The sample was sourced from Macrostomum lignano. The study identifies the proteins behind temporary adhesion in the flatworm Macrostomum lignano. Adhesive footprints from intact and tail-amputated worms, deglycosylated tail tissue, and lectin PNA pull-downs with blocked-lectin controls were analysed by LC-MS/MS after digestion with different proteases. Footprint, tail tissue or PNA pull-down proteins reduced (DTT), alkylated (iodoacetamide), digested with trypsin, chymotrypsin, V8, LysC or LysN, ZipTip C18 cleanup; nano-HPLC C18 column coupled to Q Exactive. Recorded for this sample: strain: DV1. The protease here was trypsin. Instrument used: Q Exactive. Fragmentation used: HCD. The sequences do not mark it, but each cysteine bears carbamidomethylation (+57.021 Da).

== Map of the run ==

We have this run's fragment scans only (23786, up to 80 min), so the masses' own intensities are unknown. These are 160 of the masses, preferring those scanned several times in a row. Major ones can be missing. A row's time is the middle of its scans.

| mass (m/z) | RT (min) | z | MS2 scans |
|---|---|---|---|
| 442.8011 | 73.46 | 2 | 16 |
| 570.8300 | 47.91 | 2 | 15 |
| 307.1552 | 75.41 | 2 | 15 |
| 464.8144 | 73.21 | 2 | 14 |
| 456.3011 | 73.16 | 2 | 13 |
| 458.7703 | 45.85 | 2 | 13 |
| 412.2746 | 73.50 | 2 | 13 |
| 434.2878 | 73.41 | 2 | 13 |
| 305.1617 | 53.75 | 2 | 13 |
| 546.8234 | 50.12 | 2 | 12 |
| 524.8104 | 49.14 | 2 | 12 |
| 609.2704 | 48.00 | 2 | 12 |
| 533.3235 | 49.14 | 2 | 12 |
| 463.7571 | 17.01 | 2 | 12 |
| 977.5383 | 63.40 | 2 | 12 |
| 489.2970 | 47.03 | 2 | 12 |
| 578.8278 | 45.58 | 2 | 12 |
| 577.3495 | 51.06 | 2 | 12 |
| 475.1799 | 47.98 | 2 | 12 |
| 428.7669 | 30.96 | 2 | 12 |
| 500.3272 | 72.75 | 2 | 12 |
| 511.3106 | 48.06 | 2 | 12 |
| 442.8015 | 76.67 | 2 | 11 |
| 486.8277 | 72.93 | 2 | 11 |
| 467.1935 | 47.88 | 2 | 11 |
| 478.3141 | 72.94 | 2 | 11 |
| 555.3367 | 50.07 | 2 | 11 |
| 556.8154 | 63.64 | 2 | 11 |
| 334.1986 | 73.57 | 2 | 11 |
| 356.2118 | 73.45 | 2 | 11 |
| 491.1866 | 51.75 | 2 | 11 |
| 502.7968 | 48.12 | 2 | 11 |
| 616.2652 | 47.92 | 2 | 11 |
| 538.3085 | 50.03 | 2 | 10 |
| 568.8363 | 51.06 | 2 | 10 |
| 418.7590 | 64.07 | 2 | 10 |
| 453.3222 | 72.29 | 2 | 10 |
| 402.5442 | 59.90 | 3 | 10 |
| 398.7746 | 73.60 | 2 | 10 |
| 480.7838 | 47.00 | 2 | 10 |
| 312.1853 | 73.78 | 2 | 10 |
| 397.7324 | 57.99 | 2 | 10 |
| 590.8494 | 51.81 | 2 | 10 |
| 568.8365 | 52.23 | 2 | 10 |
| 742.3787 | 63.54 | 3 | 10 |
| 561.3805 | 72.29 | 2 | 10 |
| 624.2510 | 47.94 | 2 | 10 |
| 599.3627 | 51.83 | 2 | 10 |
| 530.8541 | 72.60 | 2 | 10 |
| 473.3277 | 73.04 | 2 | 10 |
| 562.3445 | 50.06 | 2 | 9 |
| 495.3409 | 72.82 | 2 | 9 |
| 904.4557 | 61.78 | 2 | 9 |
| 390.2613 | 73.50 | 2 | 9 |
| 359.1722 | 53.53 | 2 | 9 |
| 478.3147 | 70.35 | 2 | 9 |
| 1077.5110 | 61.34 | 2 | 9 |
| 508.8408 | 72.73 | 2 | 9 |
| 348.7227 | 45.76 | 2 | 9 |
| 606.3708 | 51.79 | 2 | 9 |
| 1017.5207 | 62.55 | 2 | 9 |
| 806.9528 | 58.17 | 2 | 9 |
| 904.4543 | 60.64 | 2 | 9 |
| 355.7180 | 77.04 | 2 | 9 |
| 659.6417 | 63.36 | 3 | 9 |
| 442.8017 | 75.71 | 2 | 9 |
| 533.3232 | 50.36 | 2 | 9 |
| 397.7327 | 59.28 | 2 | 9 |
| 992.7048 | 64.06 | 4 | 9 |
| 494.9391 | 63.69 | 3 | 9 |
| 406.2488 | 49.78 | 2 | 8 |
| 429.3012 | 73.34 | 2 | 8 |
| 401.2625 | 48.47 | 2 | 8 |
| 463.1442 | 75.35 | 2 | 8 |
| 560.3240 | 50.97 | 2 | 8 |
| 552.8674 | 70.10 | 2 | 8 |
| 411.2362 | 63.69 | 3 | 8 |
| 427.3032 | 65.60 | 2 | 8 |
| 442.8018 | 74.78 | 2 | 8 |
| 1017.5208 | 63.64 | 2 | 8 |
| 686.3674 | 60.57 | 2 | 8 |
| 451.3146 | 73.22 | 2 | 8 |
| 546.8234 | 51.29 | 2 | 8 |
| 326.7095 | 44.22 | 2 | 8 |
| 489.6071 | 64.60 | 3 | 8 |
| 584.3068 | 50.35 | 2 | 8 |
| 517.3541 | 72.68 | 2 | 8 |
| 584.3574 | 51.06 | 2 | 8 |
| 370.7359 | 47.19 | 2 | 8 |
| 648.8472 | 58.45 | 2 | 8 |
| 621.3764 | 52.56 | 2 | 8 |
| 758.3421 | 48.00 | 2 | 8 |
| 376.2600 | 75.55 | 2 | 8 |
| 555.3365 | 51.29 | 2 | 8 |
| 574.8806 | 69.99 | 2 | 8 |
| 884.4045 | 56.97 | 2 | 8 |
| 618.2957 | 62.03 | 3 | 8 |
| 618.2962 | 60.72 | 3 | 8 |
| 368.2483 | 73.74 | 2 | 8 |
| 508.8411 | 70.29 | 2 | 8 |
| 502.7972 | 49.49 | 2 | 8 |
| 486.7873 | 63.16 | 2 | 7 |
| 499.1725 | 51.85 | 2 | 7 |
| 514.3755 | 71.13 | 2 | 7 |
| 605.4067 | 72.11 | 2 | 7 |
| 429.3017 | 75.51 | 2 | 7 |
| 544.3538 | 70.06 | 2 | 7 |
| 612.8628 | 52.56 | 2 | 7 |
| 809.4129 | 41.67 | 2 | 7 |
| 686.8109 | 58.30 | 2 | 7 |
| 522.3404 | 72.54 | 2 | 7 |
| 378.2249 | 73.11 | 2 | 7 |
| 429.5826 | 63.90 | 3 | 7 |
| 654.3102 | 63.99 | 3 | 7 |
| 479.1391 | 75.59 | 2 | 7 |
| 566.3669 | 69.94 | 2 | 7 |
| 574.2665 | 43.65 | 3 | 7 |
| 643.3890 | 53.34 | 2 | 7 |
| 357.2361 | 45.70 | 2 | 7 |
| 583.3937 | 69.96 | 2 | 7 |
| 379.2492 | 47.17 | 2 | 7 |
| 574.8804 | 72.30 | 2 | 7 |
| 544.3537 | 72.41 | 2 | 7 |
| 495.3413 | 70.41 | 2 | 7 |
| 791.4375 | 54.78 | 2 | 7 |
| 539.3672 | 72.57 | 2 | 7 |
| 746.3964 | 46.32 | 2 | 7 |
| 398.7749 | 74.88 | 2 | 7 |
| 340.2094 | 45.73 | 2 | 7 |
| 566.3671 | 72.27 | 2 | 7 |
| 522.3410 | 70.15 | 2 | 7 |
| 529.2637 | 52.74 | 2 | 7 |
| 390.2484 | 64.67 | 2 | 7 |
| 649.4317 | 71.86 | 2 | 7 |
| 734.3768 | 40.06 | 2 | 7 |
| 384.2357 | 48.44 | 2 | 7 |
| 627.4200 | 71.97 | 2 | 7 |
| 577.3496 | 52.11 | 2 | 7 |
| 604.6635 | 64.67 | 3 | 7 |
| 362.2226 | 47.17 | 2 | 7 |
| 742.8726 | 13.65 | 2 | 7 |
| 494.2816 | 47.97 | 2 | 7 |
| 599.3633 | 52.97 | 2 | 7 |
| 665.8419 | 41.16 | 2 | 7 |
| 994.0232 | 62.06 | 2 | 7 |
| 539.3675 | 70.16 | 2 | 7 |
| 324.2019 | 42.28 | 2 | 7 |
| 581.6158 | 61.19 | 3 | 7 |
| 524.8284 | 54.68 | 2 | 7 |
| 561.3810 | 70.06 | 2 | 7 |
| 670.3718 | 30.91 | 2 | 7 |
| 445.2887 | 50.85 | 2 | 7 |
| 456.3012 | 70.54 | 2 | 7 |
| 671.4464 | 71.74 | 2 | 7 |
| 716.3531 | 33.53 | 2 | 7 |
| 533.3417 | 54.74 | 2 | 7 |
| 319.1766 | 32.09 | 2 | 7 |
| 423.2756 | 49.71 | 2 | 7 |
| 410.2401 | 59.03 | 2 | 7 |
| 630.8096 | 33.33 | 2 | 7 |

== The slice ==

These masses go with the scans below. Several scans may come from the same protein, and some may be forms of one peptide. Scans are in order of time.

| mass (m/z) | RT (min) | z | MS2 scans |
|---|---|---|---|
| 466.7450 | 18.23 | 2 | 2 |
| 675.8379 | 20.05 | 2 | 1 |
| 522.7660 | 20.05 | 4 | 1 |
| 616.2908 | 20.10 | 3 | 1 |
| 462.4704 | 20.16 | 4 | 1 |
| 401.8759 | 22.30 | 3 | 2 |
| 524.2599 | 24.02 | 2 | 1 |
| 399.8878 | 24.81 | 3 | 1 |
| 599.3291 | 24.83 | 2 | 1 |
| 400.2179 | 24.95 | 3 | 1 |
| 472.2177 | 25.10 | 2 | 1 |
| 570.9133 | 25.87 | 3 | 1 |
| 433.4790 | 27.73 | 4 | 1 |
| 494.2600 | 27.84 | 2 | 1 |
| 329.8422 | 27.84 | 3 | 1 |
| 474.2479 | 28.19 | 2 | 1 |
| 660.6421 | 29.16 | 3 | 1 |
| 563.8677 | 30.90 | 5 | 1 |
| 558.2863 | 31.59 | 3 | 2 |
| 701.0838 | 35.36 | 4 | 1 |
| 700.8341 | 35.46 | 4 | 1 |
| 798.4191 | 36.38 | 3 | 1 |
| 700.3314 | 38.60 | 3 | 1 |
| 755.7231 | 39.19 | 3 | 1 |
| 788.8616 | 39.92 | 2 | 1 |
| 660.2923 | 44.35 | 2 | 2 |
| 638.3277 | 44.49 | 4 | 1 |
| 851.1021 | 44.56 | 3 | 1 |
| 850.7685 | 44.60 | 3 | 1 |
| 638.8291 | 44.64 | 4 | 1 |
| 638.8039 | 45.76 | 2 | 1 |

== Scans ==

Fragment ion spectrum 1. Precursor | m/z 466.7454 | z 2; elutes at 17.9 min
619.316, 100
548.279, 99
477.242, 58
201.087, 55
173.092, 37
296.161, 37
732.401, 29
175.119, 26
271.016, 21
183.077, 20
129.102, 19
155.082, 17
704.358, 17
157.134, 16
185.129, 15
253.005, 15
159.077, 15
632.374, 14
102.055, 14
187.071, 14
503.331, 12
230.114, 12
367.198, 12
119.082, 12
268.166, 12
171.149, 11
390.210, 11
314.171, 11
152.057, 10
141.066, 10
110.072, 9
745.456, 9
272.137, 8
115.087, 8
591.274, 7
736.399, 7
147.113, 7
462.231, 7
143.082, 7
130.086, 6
Best candidate: EALAASTNR - 99%
Peak labels:
102.055: a1
115.087: internal-AA-CO
141.066: internal-AS-H2O
143.082: internal-AA
157.134: internal-AL-CO
159.077: internal-AS
173.092: a2
175.119: y1
183.077: b2-H2O
185.129: internal-AL
201.087: b2
230.114: internal-AAS
272.137: y2-NH3
296.161: b3-H2O
314.171: b3
367.198: b4-H2O
390.210: y3
477.242: y4
548.279: y5
619.316: y6
732.401: y7

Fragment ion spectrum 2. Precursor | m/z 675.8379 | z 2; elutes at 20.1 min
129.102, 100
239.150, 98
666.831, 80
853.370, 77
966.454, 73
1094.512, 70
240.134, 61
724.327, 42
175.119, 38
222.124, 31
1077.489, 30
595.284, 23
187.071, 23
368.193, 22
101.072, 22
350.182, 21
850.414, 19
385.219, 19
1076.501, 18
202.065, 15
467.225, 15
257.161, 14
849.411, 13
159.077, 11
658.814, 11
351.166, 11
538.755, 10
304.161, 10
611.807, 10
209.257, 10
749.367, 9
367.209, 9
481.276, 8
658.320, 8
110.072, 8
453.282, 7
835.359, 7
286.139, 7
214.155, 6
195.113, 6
Best candidate: QKQIEEQYER - 99%
Peak labels:
101.072: a1
175.119: y1
239.150: b2-H2O
240.134: b2-NH3
257.161: b2
304.161: y2
367.209: b3-H2O
368.193: b3-NH3
385.219: b3
467.225: y3
481.276: b4-NH3
538.755: y8-H2O²⁺
595.284: y4
611.807: y9²⁺
666.831: p-H2O²⁺
724.327: y5
835.359: y6-H2O
853.370: y6
966.454: y7
1076.501: y8-H2O
1077.489: y8-NH3
1094.512: y8

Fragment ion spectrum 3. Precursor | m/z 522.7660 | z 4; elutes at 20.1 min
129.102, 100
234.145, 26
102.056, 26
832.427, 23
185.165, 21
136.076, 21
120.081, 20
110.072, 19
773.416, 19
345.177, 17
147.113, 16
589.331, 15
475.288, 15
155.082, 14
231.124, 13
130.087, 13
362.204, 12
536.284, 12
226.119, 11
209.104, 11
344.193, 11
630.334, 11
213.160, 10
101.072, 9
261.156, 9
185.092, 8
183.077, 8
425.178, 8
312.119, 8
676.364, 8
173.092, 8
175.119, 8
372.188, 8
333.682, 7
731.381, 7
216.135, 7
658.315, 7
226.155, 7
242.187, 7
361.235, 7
Best candidate: LKHATDENYKDPSNLQSK - 99%
Peak labels:
101.072: Imm-Q
102.056: Imm-E
110.072: Imm-H
129.102: y1-H2O
130.087: y1-NH3
136.076: Imm-Y
147.113: y1
173.092: y3-NH3²⁺
185.092: internal-PS
209.104: internal-HA
216.135: y2-H2O
234.145: y2
242.187: b2
333.682: b6²⁺
344.193: y3-H2O
345.177: y3-NH3
361.235: b3-H2O
362.204: y3
425.178: internal-HATD
475.288: y4
589.331: y5
658.315: b11²⁺
676.364: y6
773.416: y7

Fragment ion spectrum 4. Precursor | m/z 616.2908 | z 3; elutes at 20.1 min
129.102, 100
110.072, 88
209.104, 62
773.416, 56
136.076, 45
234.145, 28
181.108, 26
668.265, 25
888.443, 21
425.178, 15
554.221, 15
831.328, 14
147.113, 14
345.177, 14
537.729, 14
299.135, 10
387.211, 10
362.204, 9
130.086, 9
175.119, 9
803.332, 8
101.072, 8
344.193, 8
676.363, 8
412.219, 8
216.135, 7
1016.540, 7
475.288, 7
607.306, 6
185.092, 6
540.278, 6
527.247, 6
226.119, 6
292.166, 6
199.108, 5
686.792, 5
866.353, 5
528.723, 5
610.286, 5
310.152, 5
Compared with scan 3, this peptide measures about 241.18 Da lighter. The peaks in common include that scan's y1, y2, y3, y4, y6 and y7. Moved by the same mass, divided by the ion's charge: scan 3's b11²⁺ to 537.729 (b9²⁺ here).
Best candidate: HATDENYKDPSNLQSK - 99%
Peak labels:
101.072: Imm-Q
110.072: Imm-H
129.102: y1-H2O
130.086: y1-NH3
136.076: Imm-Y
147.113: y1
181.108: a2
185.092: internal-PS
209.104: b2
216.135: y2-H2O
234.145: y2
292.166: internal-YK
299.135: internal-PSN
310.152: b3
344.193: y3-H2O
345.177: y3-NH3
362.204: y3
387.211: y7²⁺
412.219: internal-PSNL
425.178: b4
475.288: y4
528.723: b9-H2O²⁺
537.729: b9²⁺
540.278: internal-PSNLQ
554.221: b5
610.286: p-H2O³⁺
668.265: b6
676.363: y6
686.792: b12²⁺
773.416: y7
803.332: a7
831.328: b7
888.443: y8
1016.540: y9

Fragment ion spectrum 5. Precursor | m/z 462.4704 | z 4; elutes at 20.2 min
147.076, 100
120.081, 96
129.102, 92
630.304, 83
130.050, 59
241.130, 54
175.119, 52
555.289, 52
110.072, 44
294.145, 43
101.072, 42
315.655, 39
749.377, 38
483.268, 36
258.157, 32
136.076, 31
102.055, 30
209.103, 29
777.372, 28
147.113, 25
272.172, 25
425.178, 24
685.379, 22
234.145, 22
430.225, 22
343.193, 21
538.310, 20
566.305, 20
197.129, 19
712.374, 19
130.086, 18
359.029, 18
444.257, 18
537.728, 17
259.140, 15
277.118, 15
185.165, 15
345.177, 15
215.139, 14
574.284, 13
The same neutral mass as scan 4, at another charge and at about the same time. Shared peaks include that scan's b2, b4, b9²⁺, y1 and y2.
Best candidate: HATDENYKDPSNLQSK - 90%
Peak labels:
101.072: Imm-Q
102.055: Imm-E
110.072: Imm-H
129.102: y1-H2O
130.086: y1-NH3
136.076: Imm-Y
147.113: y1
209.103: b2
234.145: y2
345.177: y3-NH3
425.178: b4
537.728: b9²⁺

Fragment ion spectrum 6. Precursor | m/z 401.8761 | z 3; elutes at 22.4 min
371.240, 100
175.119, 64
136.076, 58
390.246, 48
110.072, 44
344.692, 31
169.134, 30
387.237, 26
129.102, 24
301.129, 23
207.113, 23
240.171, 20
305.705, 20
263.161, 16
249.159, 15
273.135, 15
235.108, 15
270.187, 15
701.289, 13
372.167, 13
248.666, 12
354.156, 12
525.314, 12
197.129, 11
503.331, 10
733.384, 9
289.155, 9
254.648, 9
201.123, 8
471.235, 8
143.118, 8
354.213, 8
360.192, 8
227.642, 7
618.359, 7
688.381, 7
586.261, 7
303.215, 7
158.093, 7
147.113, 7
Best candidate: HYAVDDISKR - 99%
Peak labels:
110.072: Imm-H
136.076: Imm-Y
158.093: y1-NH3
175.119: y1
201.123: internal-IS
207.113: internal-YA-CO
235.108: internal-YA
273.135: a2
301.129: b2
303.215: y2
354.156: b3-H2O
372.167: b3
390.246: y3
471.235: b4
503.331: y4
586.261: b5
618.359: y5
701.289: b6
733.384: y6

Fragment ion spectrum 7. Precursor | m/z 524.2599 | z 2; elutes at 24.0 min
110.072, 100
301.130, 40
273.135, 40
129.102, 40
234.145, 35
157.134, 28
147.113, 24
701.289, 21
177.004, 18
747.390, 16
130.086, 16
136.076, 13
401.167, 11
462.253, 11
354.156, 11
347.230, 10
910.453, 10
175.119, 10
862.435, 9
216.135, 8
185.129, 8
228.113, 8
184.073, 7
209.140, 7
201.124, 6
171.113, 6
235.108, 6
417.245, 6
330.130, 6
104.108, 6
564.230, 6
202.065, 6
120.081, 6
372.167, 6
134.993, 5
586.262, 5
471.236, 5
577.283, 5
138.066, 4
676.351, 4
Relative to scan 6, this peptide measures about 156.10 Da lighter. Recurring here: scan 6's b2, b3, b4, b5 and b6. Moved by the same mass: scan 6's y2 to 147.113 (y1 here), y3 to 234.145 (y2 here), y4 to 347.230 (y3 here), y5 to 462.253 (y4 here), y6 to 577.283 (y5 here).
Best candidate: HYAVDDISK - 99%
Peak labels:
110.072: Imm-H
129.102: y1-H2O
130.086: y1-NH3
136.076: Imm-Y
147.113: y1
171.113: internal-AV
201.124: internal-IS
216.135: y2-H2O
234.145: y2
235.108: internal-YA
273.135: a2
301.130: b2
330.130: internal-VDD
347.230: y3
354.156: b3-H2O
372.167: b3
401.167: internal-AVDD
462.253: y4
471.236: b4
577.283: y5
586.262: b5
676.351: y6
701.289: b6
747.390: y7
910.453: y8

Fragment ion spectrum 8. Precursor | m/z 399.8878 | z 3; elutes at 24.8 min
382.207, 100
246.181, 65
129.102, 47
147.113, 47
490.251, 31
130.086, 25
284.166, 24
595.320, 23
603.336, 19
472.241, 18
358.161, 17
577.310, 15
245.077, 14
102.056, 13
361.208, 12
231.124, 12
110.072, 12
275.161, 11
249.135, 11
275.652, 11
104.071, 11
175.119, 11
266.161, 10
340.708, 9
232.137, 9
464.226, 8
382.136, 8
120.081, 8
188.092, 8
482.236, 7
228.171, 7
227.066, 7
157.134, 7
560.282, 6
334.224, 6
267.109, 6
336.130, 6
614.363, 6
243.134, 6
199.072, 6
Best candidate: KHESLIEDVK - 99%
Peak labels:
102.056: Imm-E
110.072: Imm-H
129.102: y1-H2O
130.086: y1-NH3
147.113: y1
227.066: internal-ED-H2O
228.171: y2-H2O
243.134: internal-IE
245.077: internal-ED
246.181: y2
249.135: b2-NH3
266.161: b2
267.109: internal-HE
358.161: internal-IED
361.208: y3
464.226: b4-H2O
472.241: y4-H2O
482.236: b4
490.251: y4
577.310: b5-H2O
595.320: b5
603.336: y5

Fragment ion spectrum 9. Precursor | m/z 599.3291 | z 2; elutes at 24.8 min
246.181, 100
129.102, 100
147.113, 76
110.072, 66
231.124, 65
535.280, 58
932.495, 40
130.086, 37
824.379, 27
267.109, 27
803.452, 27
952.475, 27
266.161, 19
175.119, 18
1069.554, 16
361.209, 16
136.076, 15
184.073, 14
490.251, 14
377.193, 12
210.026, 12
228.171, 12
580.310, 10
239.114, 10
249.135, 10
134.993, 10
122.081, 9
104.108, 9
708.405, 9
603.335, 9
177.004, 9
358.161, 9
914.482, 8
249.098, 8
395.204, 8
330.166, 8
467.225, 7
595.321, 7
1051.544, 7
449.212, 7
The same neutral mass as scan 8, at another charge and at about the same time. Recurring here: scan 8's b2, b5, y1, y2, y3, y4 and y5.
Best candidate: KHESLIEDVK - 99%
Peak labels:
110.072: Imm-H
129.102: y1-H2O
130.086: y1-NH3
147.113: y1
228.171: y2-H2O
239.114: internal-HE-CO
246.181: y2
249.098: internal-HE-H2O
249.135: b2-NH3
266.161: b2
267.109: internal-HE
330.166: internal-ESL
358.161: internal-IED
361.209: y3
377.193: b3-H2O
395.204: b3
467.225: internal-HESL
490.251: y4
535.280: y9²⁺
595.321: b5
603.335: y5
708.405: b6
803.452: y7
914.482: y8-H2O
932.495: y8
952.475: b8
1051.544: b9
1069.554: y9

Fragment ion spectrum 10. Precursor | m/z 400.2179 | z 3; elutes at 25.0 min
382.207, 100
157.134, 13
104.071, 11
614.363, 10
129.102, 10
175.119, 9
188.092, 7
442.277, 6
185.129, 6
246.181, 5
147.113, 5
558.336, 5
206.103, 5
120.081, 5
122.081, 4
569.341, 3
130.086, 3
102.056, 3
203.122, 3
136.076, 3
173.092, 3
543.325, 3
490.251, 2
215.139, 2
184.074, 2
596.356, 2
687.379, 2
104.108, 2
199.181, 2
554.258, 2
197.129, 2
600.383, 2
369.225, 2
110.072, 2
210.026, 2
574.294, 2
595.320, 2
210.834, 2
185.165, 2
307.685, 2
Best candidate: KHESLIEDVK isolated at M+1 - 65%
Peak labels:
102.056: Imm-E
110.072: Imm-H
129.102: y1-H2O
130.086: y1-NH3
147.113: y1
246.181: y2
490.251: y4
595.320: b5

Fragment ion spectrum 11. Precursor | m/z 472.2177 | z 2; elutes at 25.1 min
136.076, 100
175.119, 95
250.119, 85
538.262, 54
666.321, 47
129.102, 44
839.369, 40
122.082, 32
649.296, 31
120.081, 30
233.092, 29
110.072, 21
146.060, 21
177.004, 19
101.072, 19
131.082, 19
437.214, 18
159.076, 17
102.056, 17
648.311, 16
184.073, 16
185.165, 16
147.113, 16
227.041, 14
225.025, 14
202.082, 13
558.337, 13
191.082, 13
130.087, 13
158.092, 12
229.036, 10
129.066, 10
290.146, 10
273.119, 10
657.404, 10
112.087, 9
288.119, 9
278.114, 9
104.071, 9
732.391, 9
Best candidate: NYQTFDR - 99%
Peak labels:
101.072: Imm-Q
112.087: Imm-R-NH3
120.081: Imm-F
136.076: Imm-Y
158.092: y1-NH3
175.119: y1
250.119: a2
273.119: y2-NH3
278.114: b2
290.146: y2
437.214: y3
538.262: y4
648.311: y5-H2O
649.296: y5-NH3
666.321: y5

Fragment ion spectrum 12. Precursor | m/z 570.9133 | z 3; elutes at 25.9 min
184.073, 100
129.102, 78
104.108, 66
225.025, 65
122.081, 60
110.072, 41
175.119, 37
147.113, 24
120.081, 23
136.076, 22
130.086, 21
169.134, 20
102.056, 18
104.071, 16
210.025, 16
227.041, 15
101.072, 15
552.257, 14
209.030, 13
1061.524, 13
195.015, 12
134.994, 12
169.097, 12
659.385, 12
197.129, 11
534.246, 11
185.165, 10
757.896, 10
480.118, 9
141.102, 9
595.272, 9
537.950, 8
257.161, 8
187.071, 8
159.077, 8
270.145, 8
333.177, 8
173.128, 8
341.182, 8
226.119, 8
Best candidate: KADEFEDSGHFDADK - 60%
Peak labels:
102.056: Imm-E
110.072: Imm-H
120.081: Imm-F
129.102: y1-H2O
130.086: y1-NH3
147.113: y1
333.177: y3
595.272: y5

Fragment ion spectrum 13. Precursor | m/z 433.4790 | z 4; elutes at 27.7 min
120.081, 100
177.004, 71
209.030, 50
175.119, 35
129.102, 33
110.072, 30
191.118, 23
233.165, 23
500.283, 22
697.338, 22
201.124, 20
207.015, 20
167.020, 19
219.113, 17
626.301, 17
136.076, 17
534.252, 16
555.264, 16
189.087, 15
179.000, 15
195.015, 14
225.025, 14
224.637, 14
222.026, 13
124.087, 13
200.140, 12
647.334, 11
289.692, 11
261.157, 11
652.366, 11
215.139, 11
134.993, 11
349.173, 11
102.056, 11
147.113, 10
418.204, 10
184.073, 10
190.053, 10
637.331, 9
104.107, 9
Best candidate: KHNLLEADIAAHQDR - 90%
Peak labels:
102.056: Imm-E
110.072: Imm-H
175.119: y1
349.173: y6²⁺
418.204: y3
555.264: y4
626.301: y5
697.338: y6

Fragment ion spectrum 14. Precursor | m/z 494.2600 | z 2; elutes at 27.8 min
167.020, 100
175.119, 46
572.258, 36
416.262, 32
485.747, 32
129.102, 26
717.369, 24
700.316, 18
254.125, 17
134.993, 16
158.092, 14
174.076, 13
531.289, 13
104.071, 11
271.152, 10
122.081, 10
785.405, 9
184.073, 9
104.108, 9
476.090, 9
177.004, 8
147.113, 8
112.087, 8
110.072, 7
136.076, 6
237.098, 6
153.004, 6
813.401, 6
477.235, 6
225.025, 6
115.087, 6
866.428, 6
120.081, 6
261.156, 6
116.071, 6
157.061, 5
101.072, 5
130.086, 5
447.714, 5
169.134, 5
Best candidate: NRWDQLR - 99%
Peak labels:
101.072: Imm-Q
112.087: Imm-R-NH3
158.092: y1-NH3
175.119: y1
254.125: b2-NH3
271.152: b2
416.262: y3
485.747: p-NH3²⁺
531.289: y4
572.258: b4
700.316: b5
717.369: y5
785.405: a6
813.401: b6

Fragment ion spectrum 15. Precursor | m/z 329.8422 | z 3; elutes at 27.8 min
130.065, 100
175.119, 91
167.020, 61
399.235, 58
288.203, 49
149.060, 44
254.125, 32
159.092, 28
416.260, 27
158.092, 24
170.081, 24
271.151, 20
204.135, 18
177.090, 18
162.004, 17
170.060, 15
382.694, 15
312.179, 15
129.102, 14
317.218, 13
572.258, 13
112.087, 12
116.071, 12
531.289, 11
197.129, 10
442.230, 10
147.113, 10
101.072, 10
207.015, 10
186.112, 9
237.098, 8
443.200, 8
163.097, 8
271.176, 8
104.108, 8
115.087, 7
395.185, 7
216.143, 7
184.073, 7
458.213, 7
Same neutral mass as scan 14, in a different charge state and at about the same time. The peaks in common include scan 14's b2, b4, y1, y3 and y4.
Best candidate: NRWDQLR - 99%
Peak labels:
101.072: Imm-Q
112.087: Imm-R-NH3
158.092: y1-NH3
159.092: Imm-W
175.119: y1
254.125: b2-NH3
271.151: b2
271.176: y2-NH3
288.203: y2
399.235: y3-NH3
416.260: y3
458.213: internal-RWD
531.289: y4
572.258: b4

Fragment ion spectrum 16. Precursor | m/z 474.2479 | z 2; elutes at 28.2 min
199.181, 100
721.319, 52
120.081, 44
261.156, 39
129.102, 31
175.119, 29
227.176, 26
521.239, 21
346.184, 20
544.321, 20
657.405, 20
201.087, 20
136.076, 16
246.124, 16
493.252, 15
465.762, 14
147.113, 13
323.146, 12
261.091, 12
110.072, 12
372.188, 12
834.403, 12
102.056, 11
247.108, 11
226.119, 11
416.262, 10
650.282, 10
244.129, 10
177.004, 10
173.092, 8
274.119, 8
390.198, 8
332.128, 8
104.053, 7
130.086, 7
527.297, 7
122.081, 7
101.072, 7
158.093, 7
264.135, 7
Best candidate: LLAEMENK - 99%
Peak labels:
102.056: Imm-E
104.053: Imm-M
129.102: y1-H2O
130.086: y1-NH3
147.113: y1
173.092: internal-AE-CO
199.181: a2
201.087: internal-AE
227.176: b2
244.129: y2-NH3
261.091: internal-EM
261.156: y2
332.128: internal-AEM
372.188: y3-H2O
390.198: y3
521.239: y4
650.282: y5
721.319: y6
834.403: y7

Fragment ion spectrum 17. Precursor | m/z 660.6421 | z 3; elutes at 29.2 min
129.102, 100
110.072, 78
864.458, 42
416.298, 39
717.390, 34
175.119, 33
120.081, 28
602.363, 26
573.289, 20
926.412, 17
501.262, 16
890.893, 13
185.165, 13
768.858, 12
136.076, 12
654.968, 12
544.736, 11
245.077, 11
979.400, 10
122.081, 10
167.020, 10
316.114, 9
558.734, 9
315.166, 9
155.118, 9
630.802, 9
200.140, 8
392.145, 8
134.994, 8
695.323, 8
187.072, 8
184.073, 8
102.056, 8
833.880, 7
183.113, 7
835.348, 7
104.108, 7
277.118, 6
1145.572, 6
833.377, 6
Best candidate: KADEFEDSGHFDADKIR - 99%
Peak labels:
102.056: Imm-E
110.072: Imm-H
120.081: Imm-F
175.119: y1
183.113: b2-NH3
187.072: internal-AD
200.140: b2
245.077: internal-DE
277.118: internal-EF
315.166: b3
316.114: internal-ADE
392.145: internal-DEF
416.298: y3
501.262: y8²⁺
558.734: b10²⁺
573.289: y10²⁺
602.363: y5
630.802: y11²⁺
654.968: p-NH3³⁺
695.323: y12²⁺
717.390: y6
768.858: y13²⁺
833.377: y14²⁺
833.880: y14²⁺+i
835.348: b7
864.458: y7
890.893: y15²⁺
926.412: y16²⁺
979.400: b9
1145.572: y10

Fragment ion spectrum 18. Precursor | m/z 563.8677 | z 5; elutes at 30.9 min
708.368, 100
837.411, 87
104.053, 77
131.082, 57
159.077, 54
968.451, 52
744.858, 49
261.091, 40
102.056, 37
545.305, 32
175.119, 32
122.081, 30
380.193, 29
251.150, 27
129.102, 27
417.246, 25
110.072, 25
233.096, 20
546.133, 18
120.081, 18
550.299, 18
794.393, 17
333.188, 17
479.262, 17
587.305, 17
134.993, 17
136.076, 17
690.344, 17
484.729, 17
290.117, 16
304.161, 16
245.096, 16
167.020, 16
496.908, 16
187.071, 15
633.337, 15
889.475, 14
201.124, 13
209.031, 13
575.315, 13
Best candidate: IHEVATEGENM[+15.9949]VAEDHFAKDEIASR isolated at M+1 - 98%
Peak labels:
102.056: Imm-E
104.053: Imm-M
110.072: Imm-H
120.081: Imm-F
131.082: internal-AS-CO
159.077: internal-AS
175.119: y1
187.071: internal-EG
251.150: b2
333.188: y3
380.193: b3
479.262: b4
496.908: y13³⁺
550.299: b5
575.315: y5
587.305: y10²⁺
633.337: b6-H2O
690.344: y6
744.858: y13²⁺
794.393: y14²⁺
837.411: b8
889.475: y8

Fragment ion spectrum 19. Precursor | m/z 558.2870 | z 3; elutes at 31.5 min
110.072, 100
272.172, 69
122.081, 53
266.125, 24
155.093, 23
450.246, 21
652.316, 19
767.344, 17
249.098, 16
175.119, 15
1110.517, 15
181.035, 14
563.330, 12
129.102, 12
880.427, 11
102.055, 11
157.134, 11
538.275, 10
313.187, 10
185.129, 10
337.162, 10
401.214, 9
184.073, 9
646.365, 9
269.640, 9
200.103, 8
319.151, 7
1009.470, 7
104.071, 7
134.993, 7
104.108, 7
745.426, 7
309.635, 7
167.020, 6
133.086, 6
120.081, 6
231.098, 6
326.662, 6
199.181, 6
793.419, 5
Best candidate: HQALITELDNHEPR - 99%
Peak labels:
102.055: Imm-E
110.072: Imm-H
157.134: internal-AL-CO
175.119: y1
185.129: internal-AL
200.103: internal-QA
231.098: internal-TE
249.098: b2-NH3
266.125: b2
269.640: y4²⁺
272.172: y2
313.187: internal-QAL
319.151: b3-H2O
326.662: y5²⁺
337.162: b3
401.214: y3
450.246: b4
538.275: y4
563.330: b5
646.365: b6-H2O
652.316: y5
767.344: y6
793.419: b7
880.427: y7
1009.470: y8
1110.517: y9

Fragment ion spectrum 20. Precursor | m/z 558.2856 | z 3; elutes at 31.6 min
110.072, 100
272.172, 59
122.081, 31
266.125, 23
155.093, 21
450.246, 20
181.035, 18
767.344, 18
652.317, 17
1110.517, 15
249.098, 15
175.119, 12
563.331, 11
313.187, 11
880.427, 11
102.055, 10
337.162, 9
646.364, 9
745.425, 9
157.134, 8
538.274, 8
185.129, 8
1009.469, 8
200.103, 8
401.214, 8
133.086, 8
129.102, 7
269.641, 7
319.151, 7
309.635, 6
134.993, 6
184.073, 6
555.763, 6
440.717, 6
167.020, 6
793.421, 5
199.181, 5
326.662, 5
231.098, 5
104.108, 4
The same precursor as scan 19 and at about the same time. Shared peaks include that scan's y4, y4²⁺, y5, y5²⁺, y6, y7, y8 and y9.
Best candidate: HQALITELDNHEPR - 99%
Peak labels:
102.055: Imm-E
110.072: Imm-H
157.134: internal-AL-CO
175.119: y1
185.129: internal-AL
200.103: internal-QA
231.098: internal-TE
249.098: b2-NH3
266.125: b2
269.641: y4²⁺
272.172: y2
313.187: internal-QAL
319.151: b3-H2O
326.662: y5²⁺
337.162: b3
401.214: y3
440.717: y7²⁺
450.246: b4
538.274: y4
555.763: y9²⁺
563.331: b5
646.364: b6-H2O
652.317: y5
767.344: y6
793.421: b7
880.427: y7
1009.469: y8
1110.517: y9

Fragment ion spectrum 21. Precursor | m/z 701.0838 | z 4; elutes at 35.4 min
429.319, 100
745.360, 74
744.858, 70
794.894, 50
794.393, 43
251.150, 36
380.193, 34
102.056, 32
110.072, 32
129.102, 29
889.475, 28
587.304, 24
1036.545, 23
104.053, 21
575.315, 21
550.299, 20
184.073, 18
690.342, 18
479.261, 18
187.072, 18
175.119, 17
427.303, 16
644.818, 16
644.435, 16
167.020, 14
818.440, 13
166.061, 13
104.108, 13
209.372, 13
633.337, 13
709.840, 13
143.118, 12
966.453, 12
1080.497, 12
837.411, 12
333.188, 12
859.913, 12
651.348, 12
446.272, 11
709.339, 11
Best candidate: IHEVATEGENMVAEDHFAKDEIASR isolated at M+3 - 98%
Peak labels:
102.056: Imm-E
104.053: Imm-M
110.072: Imm-H
175.119: y1
187.072: internal-EG
251.150: b2
333.188: y3
380.193: b3
446.272: y4
479.261: b4
550.299: b5
575.315: y5
587.304: y10²⁺
633.337: b6-H2O
644.818: y11²⁺
651.348: b6
690.342: y6
709.339: y12²⁺
709.840: y12²⁺+i
744.858: y13²⁺
745.360: y13²⁺+i
794.393: y14²⁺
794.894: y14²⁺+i
818.440: y7
837.411: b8
859.913: y15²⁺
889.475: y8
966.453: b9
1036.545: y9
1080.497: b10

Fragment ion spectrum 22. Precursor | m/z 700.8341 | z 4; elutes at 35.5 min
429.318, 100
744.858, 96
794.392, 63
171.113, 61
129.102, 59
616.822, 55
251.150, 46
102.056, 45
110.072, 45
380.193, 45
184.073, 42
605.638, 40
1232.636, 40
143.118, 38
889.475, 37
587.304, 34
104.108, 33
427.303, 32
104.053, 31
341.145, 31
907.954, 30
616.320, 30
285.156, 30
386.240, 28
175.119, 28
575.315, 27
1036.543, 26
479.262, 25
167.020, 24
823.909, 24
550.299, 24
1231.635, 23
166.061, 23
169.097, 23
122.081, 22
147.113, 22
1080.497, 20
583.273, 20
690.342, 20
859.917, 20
Best candidate: IHEVATEGENMVAEDHFAKDEIASR isolated at M+2 - 99%
Peak labels:
102.056: Imm-E
104.053: Imm-M
110.072: Imm-H
143.118: internal-VA-CO
171.113: internal-VA
175.119: y1
251.150: b2
380.193: b3
479.262: b4
550.299: b5
575.315: y5
587.304: y10²⁺
690.342: y6
744.858: y13²⁺
794.392: y14²⁺
859.917: y15²⁺
889.475: y8
1036.543: y9
1080.497: b10

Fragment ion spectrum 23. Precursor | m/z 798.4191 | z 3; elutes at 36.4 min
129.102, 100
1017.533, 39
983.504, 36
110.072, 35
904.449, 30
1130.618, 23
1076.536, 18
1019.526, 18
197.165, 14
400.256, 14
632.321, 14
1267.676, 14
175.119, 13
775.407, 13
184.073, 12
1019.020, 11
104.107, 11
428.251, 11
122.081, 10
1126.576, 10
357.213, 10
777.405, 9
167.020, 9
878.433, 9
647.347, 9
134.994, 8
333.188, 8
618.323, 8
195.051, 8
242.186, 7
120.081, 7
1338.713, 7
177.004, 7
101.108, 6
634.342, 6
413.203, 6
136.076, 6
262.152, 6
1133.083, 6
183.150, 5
Best candidate: KIDAPLSDSQAHLIEQNTVASR - 99%
Peak labels:
101.108: a1
110.072: Imm-H
175.119: y1
242.186: b2
262.152: y2
333.188: y3
357.213: b3
400.256: a4
413.203: internal-PLSD
428.251: b4
632.321: b12²⁺
634.342: y11²⁺
647.347: y6
775.407: y7
777.405: y14²⁺
878.433: y16²⁺
904.449: y8
983.504: y18²⁺
1017.533: y9
1019.020: y19²⁺
1019.526: y19²⁺+i
1076.536: y20²⁺
1126.576: b11
1130.618: y10
1133.083: y21²⁺
1267.676: y11
1338.713: y12

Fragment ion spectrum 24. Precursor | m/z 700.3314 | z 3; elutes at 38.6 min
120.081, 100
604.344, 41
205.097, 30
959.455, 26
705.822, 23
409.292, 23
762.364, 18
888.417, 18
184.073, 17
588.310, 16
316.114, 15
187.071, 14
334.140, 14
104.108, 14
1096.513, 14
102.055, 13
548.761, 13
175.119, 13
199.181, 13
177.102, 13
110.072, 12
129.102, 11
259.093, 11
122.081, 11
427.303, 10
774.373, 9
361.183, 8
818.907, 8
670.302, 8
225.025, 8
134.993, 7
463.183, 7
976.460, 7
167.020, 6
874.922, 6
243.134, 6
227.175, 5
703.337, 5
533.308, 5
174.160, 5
Best candidate: FGEELLANEHANADNIGER - 99%
Peak labels:
102.055: Imm-E
110.072: Imm-H
120.081: Imm-F
175.119: y1
177.102: a2
187.071: internal-GE
199.181: internal-LL-CO
205.097: b2
227.175: internal-LL
243.134: internal-EL
259.093: internal-EE
316.114: internal-GEE
334.140: b3
361.183: y3
463.183: b4
548.761: y10²⁺
588.310: y5
670.302: y12²⁺
703.337: y6
705.822: y13²⁺
762.364: y14²⁺
774.373: y7
818.907: y15²⁺
874.922: y16-NH3²⁺
888.417: y8
959.455: y9
976.460: y18²⁺
1096.513: y10

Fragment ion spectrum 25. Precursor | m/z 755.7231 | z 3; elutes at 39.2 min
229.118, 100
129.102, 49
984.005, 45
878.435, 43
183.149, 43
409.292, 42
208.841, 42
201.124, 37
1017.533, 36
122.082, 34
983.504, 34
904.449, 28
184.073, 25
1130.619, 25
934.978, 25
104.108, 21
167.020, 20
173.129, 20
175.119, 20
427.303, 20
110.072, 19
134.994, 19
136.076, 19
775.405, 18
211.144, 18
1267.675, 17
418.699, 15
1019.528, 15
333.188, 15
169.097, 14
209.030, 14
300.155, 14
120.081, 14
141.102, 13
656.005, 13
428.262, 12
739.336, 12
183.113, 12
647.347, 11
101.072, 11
Relative to scan 23, the neutral mass is about 128.09 Da lighter. Shared peaks include scan 23's y6, y7, y8, y9, y10, y11, y16²⁺ and y18²⁺. Moved by the same mass: scan 23's b3 to 229.118 (b2 here), b4 to 300.155 (b3 here).
Best candidate: IDAPLSDSQAHLIEQNTVASR - 99%
Peak labels:
101.072: Imm-Q
110.072: Imm-H
141.102: internal-AP-CO
169.097: internal-AP
175.119: y1
183.149: internal-PL-CO
201.124: a2
211.144: internal-PL
229.118: b2
300.155: b3
333.188: y3
647.347: y6
656.005: y18³⁺
775.405: y7
878.435: y16²⁺
904.449: y8
934.978: y17²⁺
983.504: y18²⁺
984.005: y18²⁺+i
1017.533: y9
1130.619: y10
1267.675: y11

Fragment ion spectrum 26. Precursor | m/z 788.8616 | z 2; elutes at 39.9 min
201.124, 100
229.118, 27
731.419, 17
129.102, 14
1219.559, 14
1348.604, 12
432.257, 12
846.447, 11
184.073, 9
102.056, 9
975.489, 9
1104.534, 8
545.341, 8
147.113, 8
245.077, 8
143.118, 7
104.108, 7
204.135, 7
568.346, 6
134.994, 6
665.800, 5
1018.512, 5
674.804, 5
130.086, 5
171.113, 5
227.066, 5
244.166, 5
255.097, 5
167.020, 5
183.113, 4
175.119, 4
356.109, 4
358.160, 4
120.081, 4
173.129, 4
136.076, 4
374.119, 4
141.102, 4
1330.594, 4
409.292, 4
Best candidate: DIEDEEDWIREK - 99%
Peak labels:
102.056: Imm-E
129.102: y1-H2O
130.086: y1-NH3
147.113: y1
201.124: a2
227.066: internal-ED-H2O
229.118: b2
245.077: internal-ED
356.109: internal-EDE-H2O
358.160: b3
374.119: internal-EDE
432.257: y3
545.341: y4
665.800: y10-H2O²⁺
674.804: y10²⁺
731.419: y5
846.447: y6
975.489: y7
1104.534: y8
1219.559: y9
1330.594: y10-H2O
1348.604: y10

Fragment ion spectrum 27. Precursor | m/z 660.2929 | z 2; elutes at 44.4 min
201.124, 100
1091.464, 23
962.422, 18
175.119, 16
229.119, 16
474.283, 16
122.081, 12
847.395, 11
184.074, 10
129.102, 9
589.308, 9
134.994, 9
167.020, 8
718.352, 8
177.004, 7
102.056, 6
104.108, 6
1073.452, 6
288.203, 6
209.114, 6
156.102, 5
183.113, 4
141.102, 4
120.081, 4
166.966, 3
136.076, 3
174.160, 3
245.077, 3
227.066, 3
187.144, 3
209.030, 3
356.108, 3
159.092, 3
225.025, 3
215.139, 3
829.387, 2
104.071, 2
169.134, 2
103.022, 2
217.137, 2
Compared with scan 26, this peptide measures about 257.14 Da lighter. Shared peaks include scan 26's b2. Shifted by that mass: scan 26's y3 to 175.119 (y1 here), y4 to 288.203 (y2 here), y5 to 474.283 (y3 here), y6 to 589.308 (y4 here), y7 to 718.352 (y5 here).
Best candidate: DIEDEEDWIR - 99%
Peak labels:
102.056: Imm-E
159.092: Imm-W
175.119: y1
201.124: a2
227.066: internal-ED-H2O
229.119: b2
245.077: internal-ED
288.203: y2
474.283: y3
589.308: y4
718.352: y5
829.387: y6-H2O
847.395: y6
962.422: y7
1073.452: y8-H2O
1091.464: y8

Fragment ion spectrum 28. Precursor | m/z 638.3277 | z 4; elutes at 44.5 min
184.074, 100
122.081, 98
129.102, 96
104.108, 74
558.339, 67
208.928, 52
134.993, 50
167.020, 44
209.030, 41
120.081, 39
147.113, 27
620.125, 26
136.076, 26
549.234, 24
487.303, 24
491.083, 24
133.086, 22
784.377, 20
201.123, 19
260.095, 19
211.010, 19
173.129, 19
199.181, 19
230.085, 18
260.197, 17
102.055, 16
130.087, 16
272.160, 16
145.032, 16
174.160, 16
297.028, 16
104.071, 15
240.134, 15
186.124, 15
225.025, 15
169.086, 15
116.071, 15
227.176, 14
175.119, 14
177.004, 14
Best candidate: EKEPLVSSIDFGKDEDSTEALIK - 60%
Peak labels:
102.055: a1
120.081: Imm-F
129.102: y1-H2O
130.087: y1-NH3
147.113: y1
240.134: b2-H2O
260.197: y2
784.377: y14²⁺

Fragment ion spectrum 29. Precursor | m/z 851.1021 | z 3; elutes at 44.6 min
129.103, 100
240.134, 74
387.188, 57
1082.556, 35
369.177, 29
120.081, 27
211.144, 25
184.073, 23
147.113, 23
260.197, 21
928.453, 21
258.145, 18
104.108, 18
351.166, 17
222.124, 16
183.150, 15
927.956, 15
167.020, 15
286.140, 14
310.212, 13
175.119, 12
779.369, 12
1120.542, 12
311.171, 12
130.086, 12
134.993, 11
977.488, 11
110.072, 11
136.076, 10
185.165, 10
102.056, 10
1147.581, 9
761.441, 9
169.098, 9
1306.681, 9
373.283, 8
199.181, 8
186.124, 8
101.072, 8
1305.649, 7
Best candidate: EKEPLVSSIDFGKDEDSTEALIK isolated at M+1 - 90%
Peak labels:
102.056: a1
120.081: Imm-F
129.103: y1-H2O
130.086: y1-NH3
147.113: y1
183.150: internal-PL-CO
186.124: internal-GK
211.144: internal-PL
240.134: b2-H2O
258.145: b2
260.197: y2
310.212: internal-PLV
369.177: b3-H2O
373.283: y3
387.188: b3
761.441: y7
927.956: y17²⁺
928.453: y17²⁺+i
977.488: y18²⁺
1082.556: y20²⁺
1120.542: y10
1305.649: y12

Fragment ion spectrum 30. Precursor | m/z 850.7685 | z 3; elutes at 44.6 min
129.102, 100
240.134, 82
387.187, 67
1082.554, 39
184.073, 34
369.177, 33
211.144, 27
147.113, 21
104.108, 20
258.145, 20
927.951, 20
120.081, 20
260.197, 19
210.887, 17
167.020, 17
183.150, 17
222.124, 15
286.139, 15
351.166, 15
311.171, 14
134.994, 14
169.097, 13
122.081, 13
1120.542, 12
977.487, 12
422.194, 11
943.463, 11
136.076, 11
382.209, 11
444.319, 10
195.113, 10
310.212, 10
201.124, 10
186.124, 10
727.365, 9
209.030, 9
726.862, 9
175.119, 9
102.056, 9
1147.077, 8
Best candidate: EKEPLVSSIDFGKDEDSTEALIK - 90%
Peak labels:
102.056: a1
120.081: Imm-F
129.102: y1-H2O
147.113: y1
183.150: internal-PL-CO
186.124: internal-GK
201.124: internal-SI
211.144: internal-PL
240.134: b2-H2O
258.145: b2
260.197: y2
310.212: internal-PLV
369.177: b3-H2O
387.187: b3
444.319: y4
726.862: y13²⁺
727.365: y13²⁺+i
927.951: y17²⁺
977.487: y18²⁺
1082.554: y20²⁺
1120.542: y10
1147.077: y21²⁺

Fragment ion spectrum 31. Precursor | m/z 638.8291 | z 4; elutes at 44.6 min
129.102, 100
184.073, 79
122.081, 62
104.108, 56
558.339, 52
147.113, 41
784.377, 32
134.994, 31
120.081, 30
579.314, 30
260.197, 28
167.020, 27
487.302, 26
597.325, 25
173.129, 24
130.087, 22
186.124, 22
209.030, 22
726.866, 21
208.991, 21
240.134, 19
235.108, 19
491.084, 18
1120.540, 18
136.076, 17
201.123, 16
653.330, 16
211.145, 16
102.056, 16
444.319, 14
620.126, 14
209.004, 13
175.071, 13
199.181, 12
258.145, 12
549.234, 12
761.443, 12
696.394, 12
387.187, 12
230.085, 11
Best candidate: EKEPLVSSIDFGKDEDSTEALIK isolated at M+2 - 99%
Peak labels:
102.056: a1
120.081: Imm-F
129.102: y1-H2O
130.087: y1-NH3
147.113: y1
240.134: b2-H2O
258.145: b2
260.197: y2
387.187: b3
444.319: y4
579.314: b5-H2O
597.325: b5
653.330: y12²⁺
696.394: b6
726.866: y13²⁺
761.443: y7
784.377: y14²⁺
1120.540: y10

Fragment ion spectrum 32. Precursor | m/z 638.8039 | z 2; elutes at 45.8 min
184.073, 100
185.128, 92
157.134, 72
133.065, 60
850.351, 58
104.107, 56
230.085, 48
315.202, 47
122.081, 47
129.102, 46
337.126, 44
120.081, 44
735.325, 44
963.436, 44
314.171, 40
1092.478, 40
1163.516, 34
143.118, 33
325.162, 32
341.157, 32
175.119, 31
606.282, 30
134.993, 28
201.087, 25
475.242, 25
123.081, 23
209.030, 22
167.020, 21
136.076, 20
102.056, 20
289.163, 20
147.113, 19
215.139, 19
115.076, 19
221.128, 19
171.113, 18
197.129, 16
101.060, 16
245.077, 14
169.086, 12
Best candidate: IAELDEMWNR - 99%
Peak labels:
102.056: Imm-E
157.134: a2
175.119: y1
185.128: b2
289.163: y2
314.171: b3
475.242: y3
606.282: y4
735.325: y5
850.351: y6
963.436: y7
1092.478: y8
1163.516: y9

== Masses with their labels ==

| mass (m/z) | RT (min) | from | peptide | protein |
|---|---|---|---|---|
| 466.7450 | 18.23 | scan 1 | EALAASTNR | SH3 domain-containing protein (A0A267GU25) |
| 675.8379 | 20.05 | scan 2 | QKQIEEQYER | SH3 domain-containing protein (A0A267GU25) |
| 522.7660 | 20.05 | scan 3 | LKHATDENYKDPSNLQSK | SH3 domain-containing protein (A0A267GU25) |
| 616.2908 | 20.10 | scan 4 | HATDENYKDPSNLQSK | SH3 domain-containing protein (A0A267GU25) |
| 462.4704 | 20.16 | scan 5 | HATDENYKDPSNLQSK | SH3 domain-containing protein (A0A267GU25) |
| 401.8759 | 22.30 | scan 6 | HYAVDDISKR | SH3 domain-containing protein (A0A267GU25) |
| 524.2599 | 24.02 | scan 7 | HYAVDDISK | SH3 domain-containing protein (A0A267GU25) |
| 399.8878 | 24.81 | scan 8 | KHESLIEDVK | SH3 domain-containing protein (A0A267GU25) |
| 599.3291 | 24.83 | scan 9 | KHESLIEDVK | SH3 domain-containing protein (A0A267GU25) |
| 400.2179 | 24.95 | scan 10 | KHESLIEDVK isolated at M+1 (uncertain) | SH3 domain-containing protein (A0A267GU25), if the peptide is right |
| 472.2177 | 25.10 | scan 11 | NYQTFDR | SH3 domain-containing protein (A0A267GU25) |
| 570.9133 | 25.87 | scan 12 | KADEFEDSGHFDADK (uncertain) | SH3 domain-containing protein (A0A267GU25), if the peptide is right |
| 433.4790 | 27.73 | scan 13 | KHNLLEADIAAHQDR | SH3 domain-containing protein (A0A267GU25) |
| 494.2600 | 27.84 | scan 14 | NRWDQLR | SH3 domain-containing protein (A0A267GU25) |
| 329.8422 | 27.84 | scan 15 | NRWDQLR | SH3 domain-containing protein (A0A267GU25) |
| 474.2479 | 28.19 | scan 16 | LLAEMENK | SH3 domain-containing protein (A0A267GU25) |
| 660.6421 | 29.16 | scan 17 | KADEFEDSGHFDADKIR | SH3 domain-containing protein (A0A267GU25) |
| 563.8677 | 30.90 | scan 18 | IHEVATEGENM[+15.9949]VAEDHFAKDEIASR isolated at M+1 | SH3 domain-containing protein (A0A267GU25) |
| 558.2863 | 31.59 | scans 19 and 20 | HQALITELDNHEPR | SH3 domain-containing protein (A0A267GU25) |
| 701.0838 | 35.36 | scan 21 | IHEVATEGENMVAEDHFAKDEIASR isolated at M+3 | SH3 domain-containing protein (A0A267GU25) |
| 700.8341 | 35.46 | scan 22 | IHEVATEGENMVAEDHFAKDEIASR isolated at M+2 | SH3 domain-containing protein (A0A267GU25) |
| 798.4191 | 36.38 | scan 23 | KIDAPLSDSQAHLIEQNTVASR | SH3 domain-containing protein (A0A267GU25) |
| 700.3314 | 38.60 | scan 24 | FGEELLANEHANADNIGER | SH3 domain-containing protein (A0A267GU25) |
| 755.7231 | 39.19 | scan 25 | IDAPLSDSQAHLIEQNTVASR | SH3 domain-containing protein (A0A267GU25) |
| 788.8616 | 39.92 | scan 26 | DIEDEEDWIREK | SH3 domain-containing protein (A0A267GU25) |
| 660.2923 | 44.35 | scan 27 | DIEDEEDWIR | SH3 domain-containing protein (A0A267GU25) |
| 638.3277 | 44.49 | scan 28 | EKEPLVSSIDFGKDEDSTEALIK (uncertain) | SH3 domain-containing protein (A0A267GU25), if the peptide is right |
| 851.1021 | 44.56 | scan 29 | EKEPLVSSIDFGKDEDSTEALIK isolated at M+1 | SH3 domain-containing protein (A0A267GU25) |
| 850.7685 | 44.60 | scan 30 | EKEPLVSSIDFGKDEDSTEALIK | SH3 domain-containing protein (A0A267GU25) |
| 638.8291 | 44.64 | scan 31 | EKEPLVSSIDFGKDEDSTEALIK isolated at M+2 | SH3 domain-containing protein (A0A267GU25) |
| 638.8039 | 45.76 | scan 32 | IAELDEMWNR | SH3 domain-containing protein (A0A267GU25) |

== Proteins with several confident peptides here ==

- Scans 1, 2, 3, 4, 5, 6, 7, 8, 9, 11, 13, 14, 15, 16, 17, 18, 19, 20, 21, 22, 23, 24, 25, 26, 27, 29, 30, 31 and 32: 21 peptides of SH3 domain-containing protein (BOX15_Mlig018154g1, A0A267GU25). These scans cover residues 545-554, 581-587, 600-617, 641-677, 726-740, 747-763, 788-808, 822-860, 866-872, 904-936 and 1024-1055 of its 2416 residues. Scans 10, 12 and 28 may belong here too.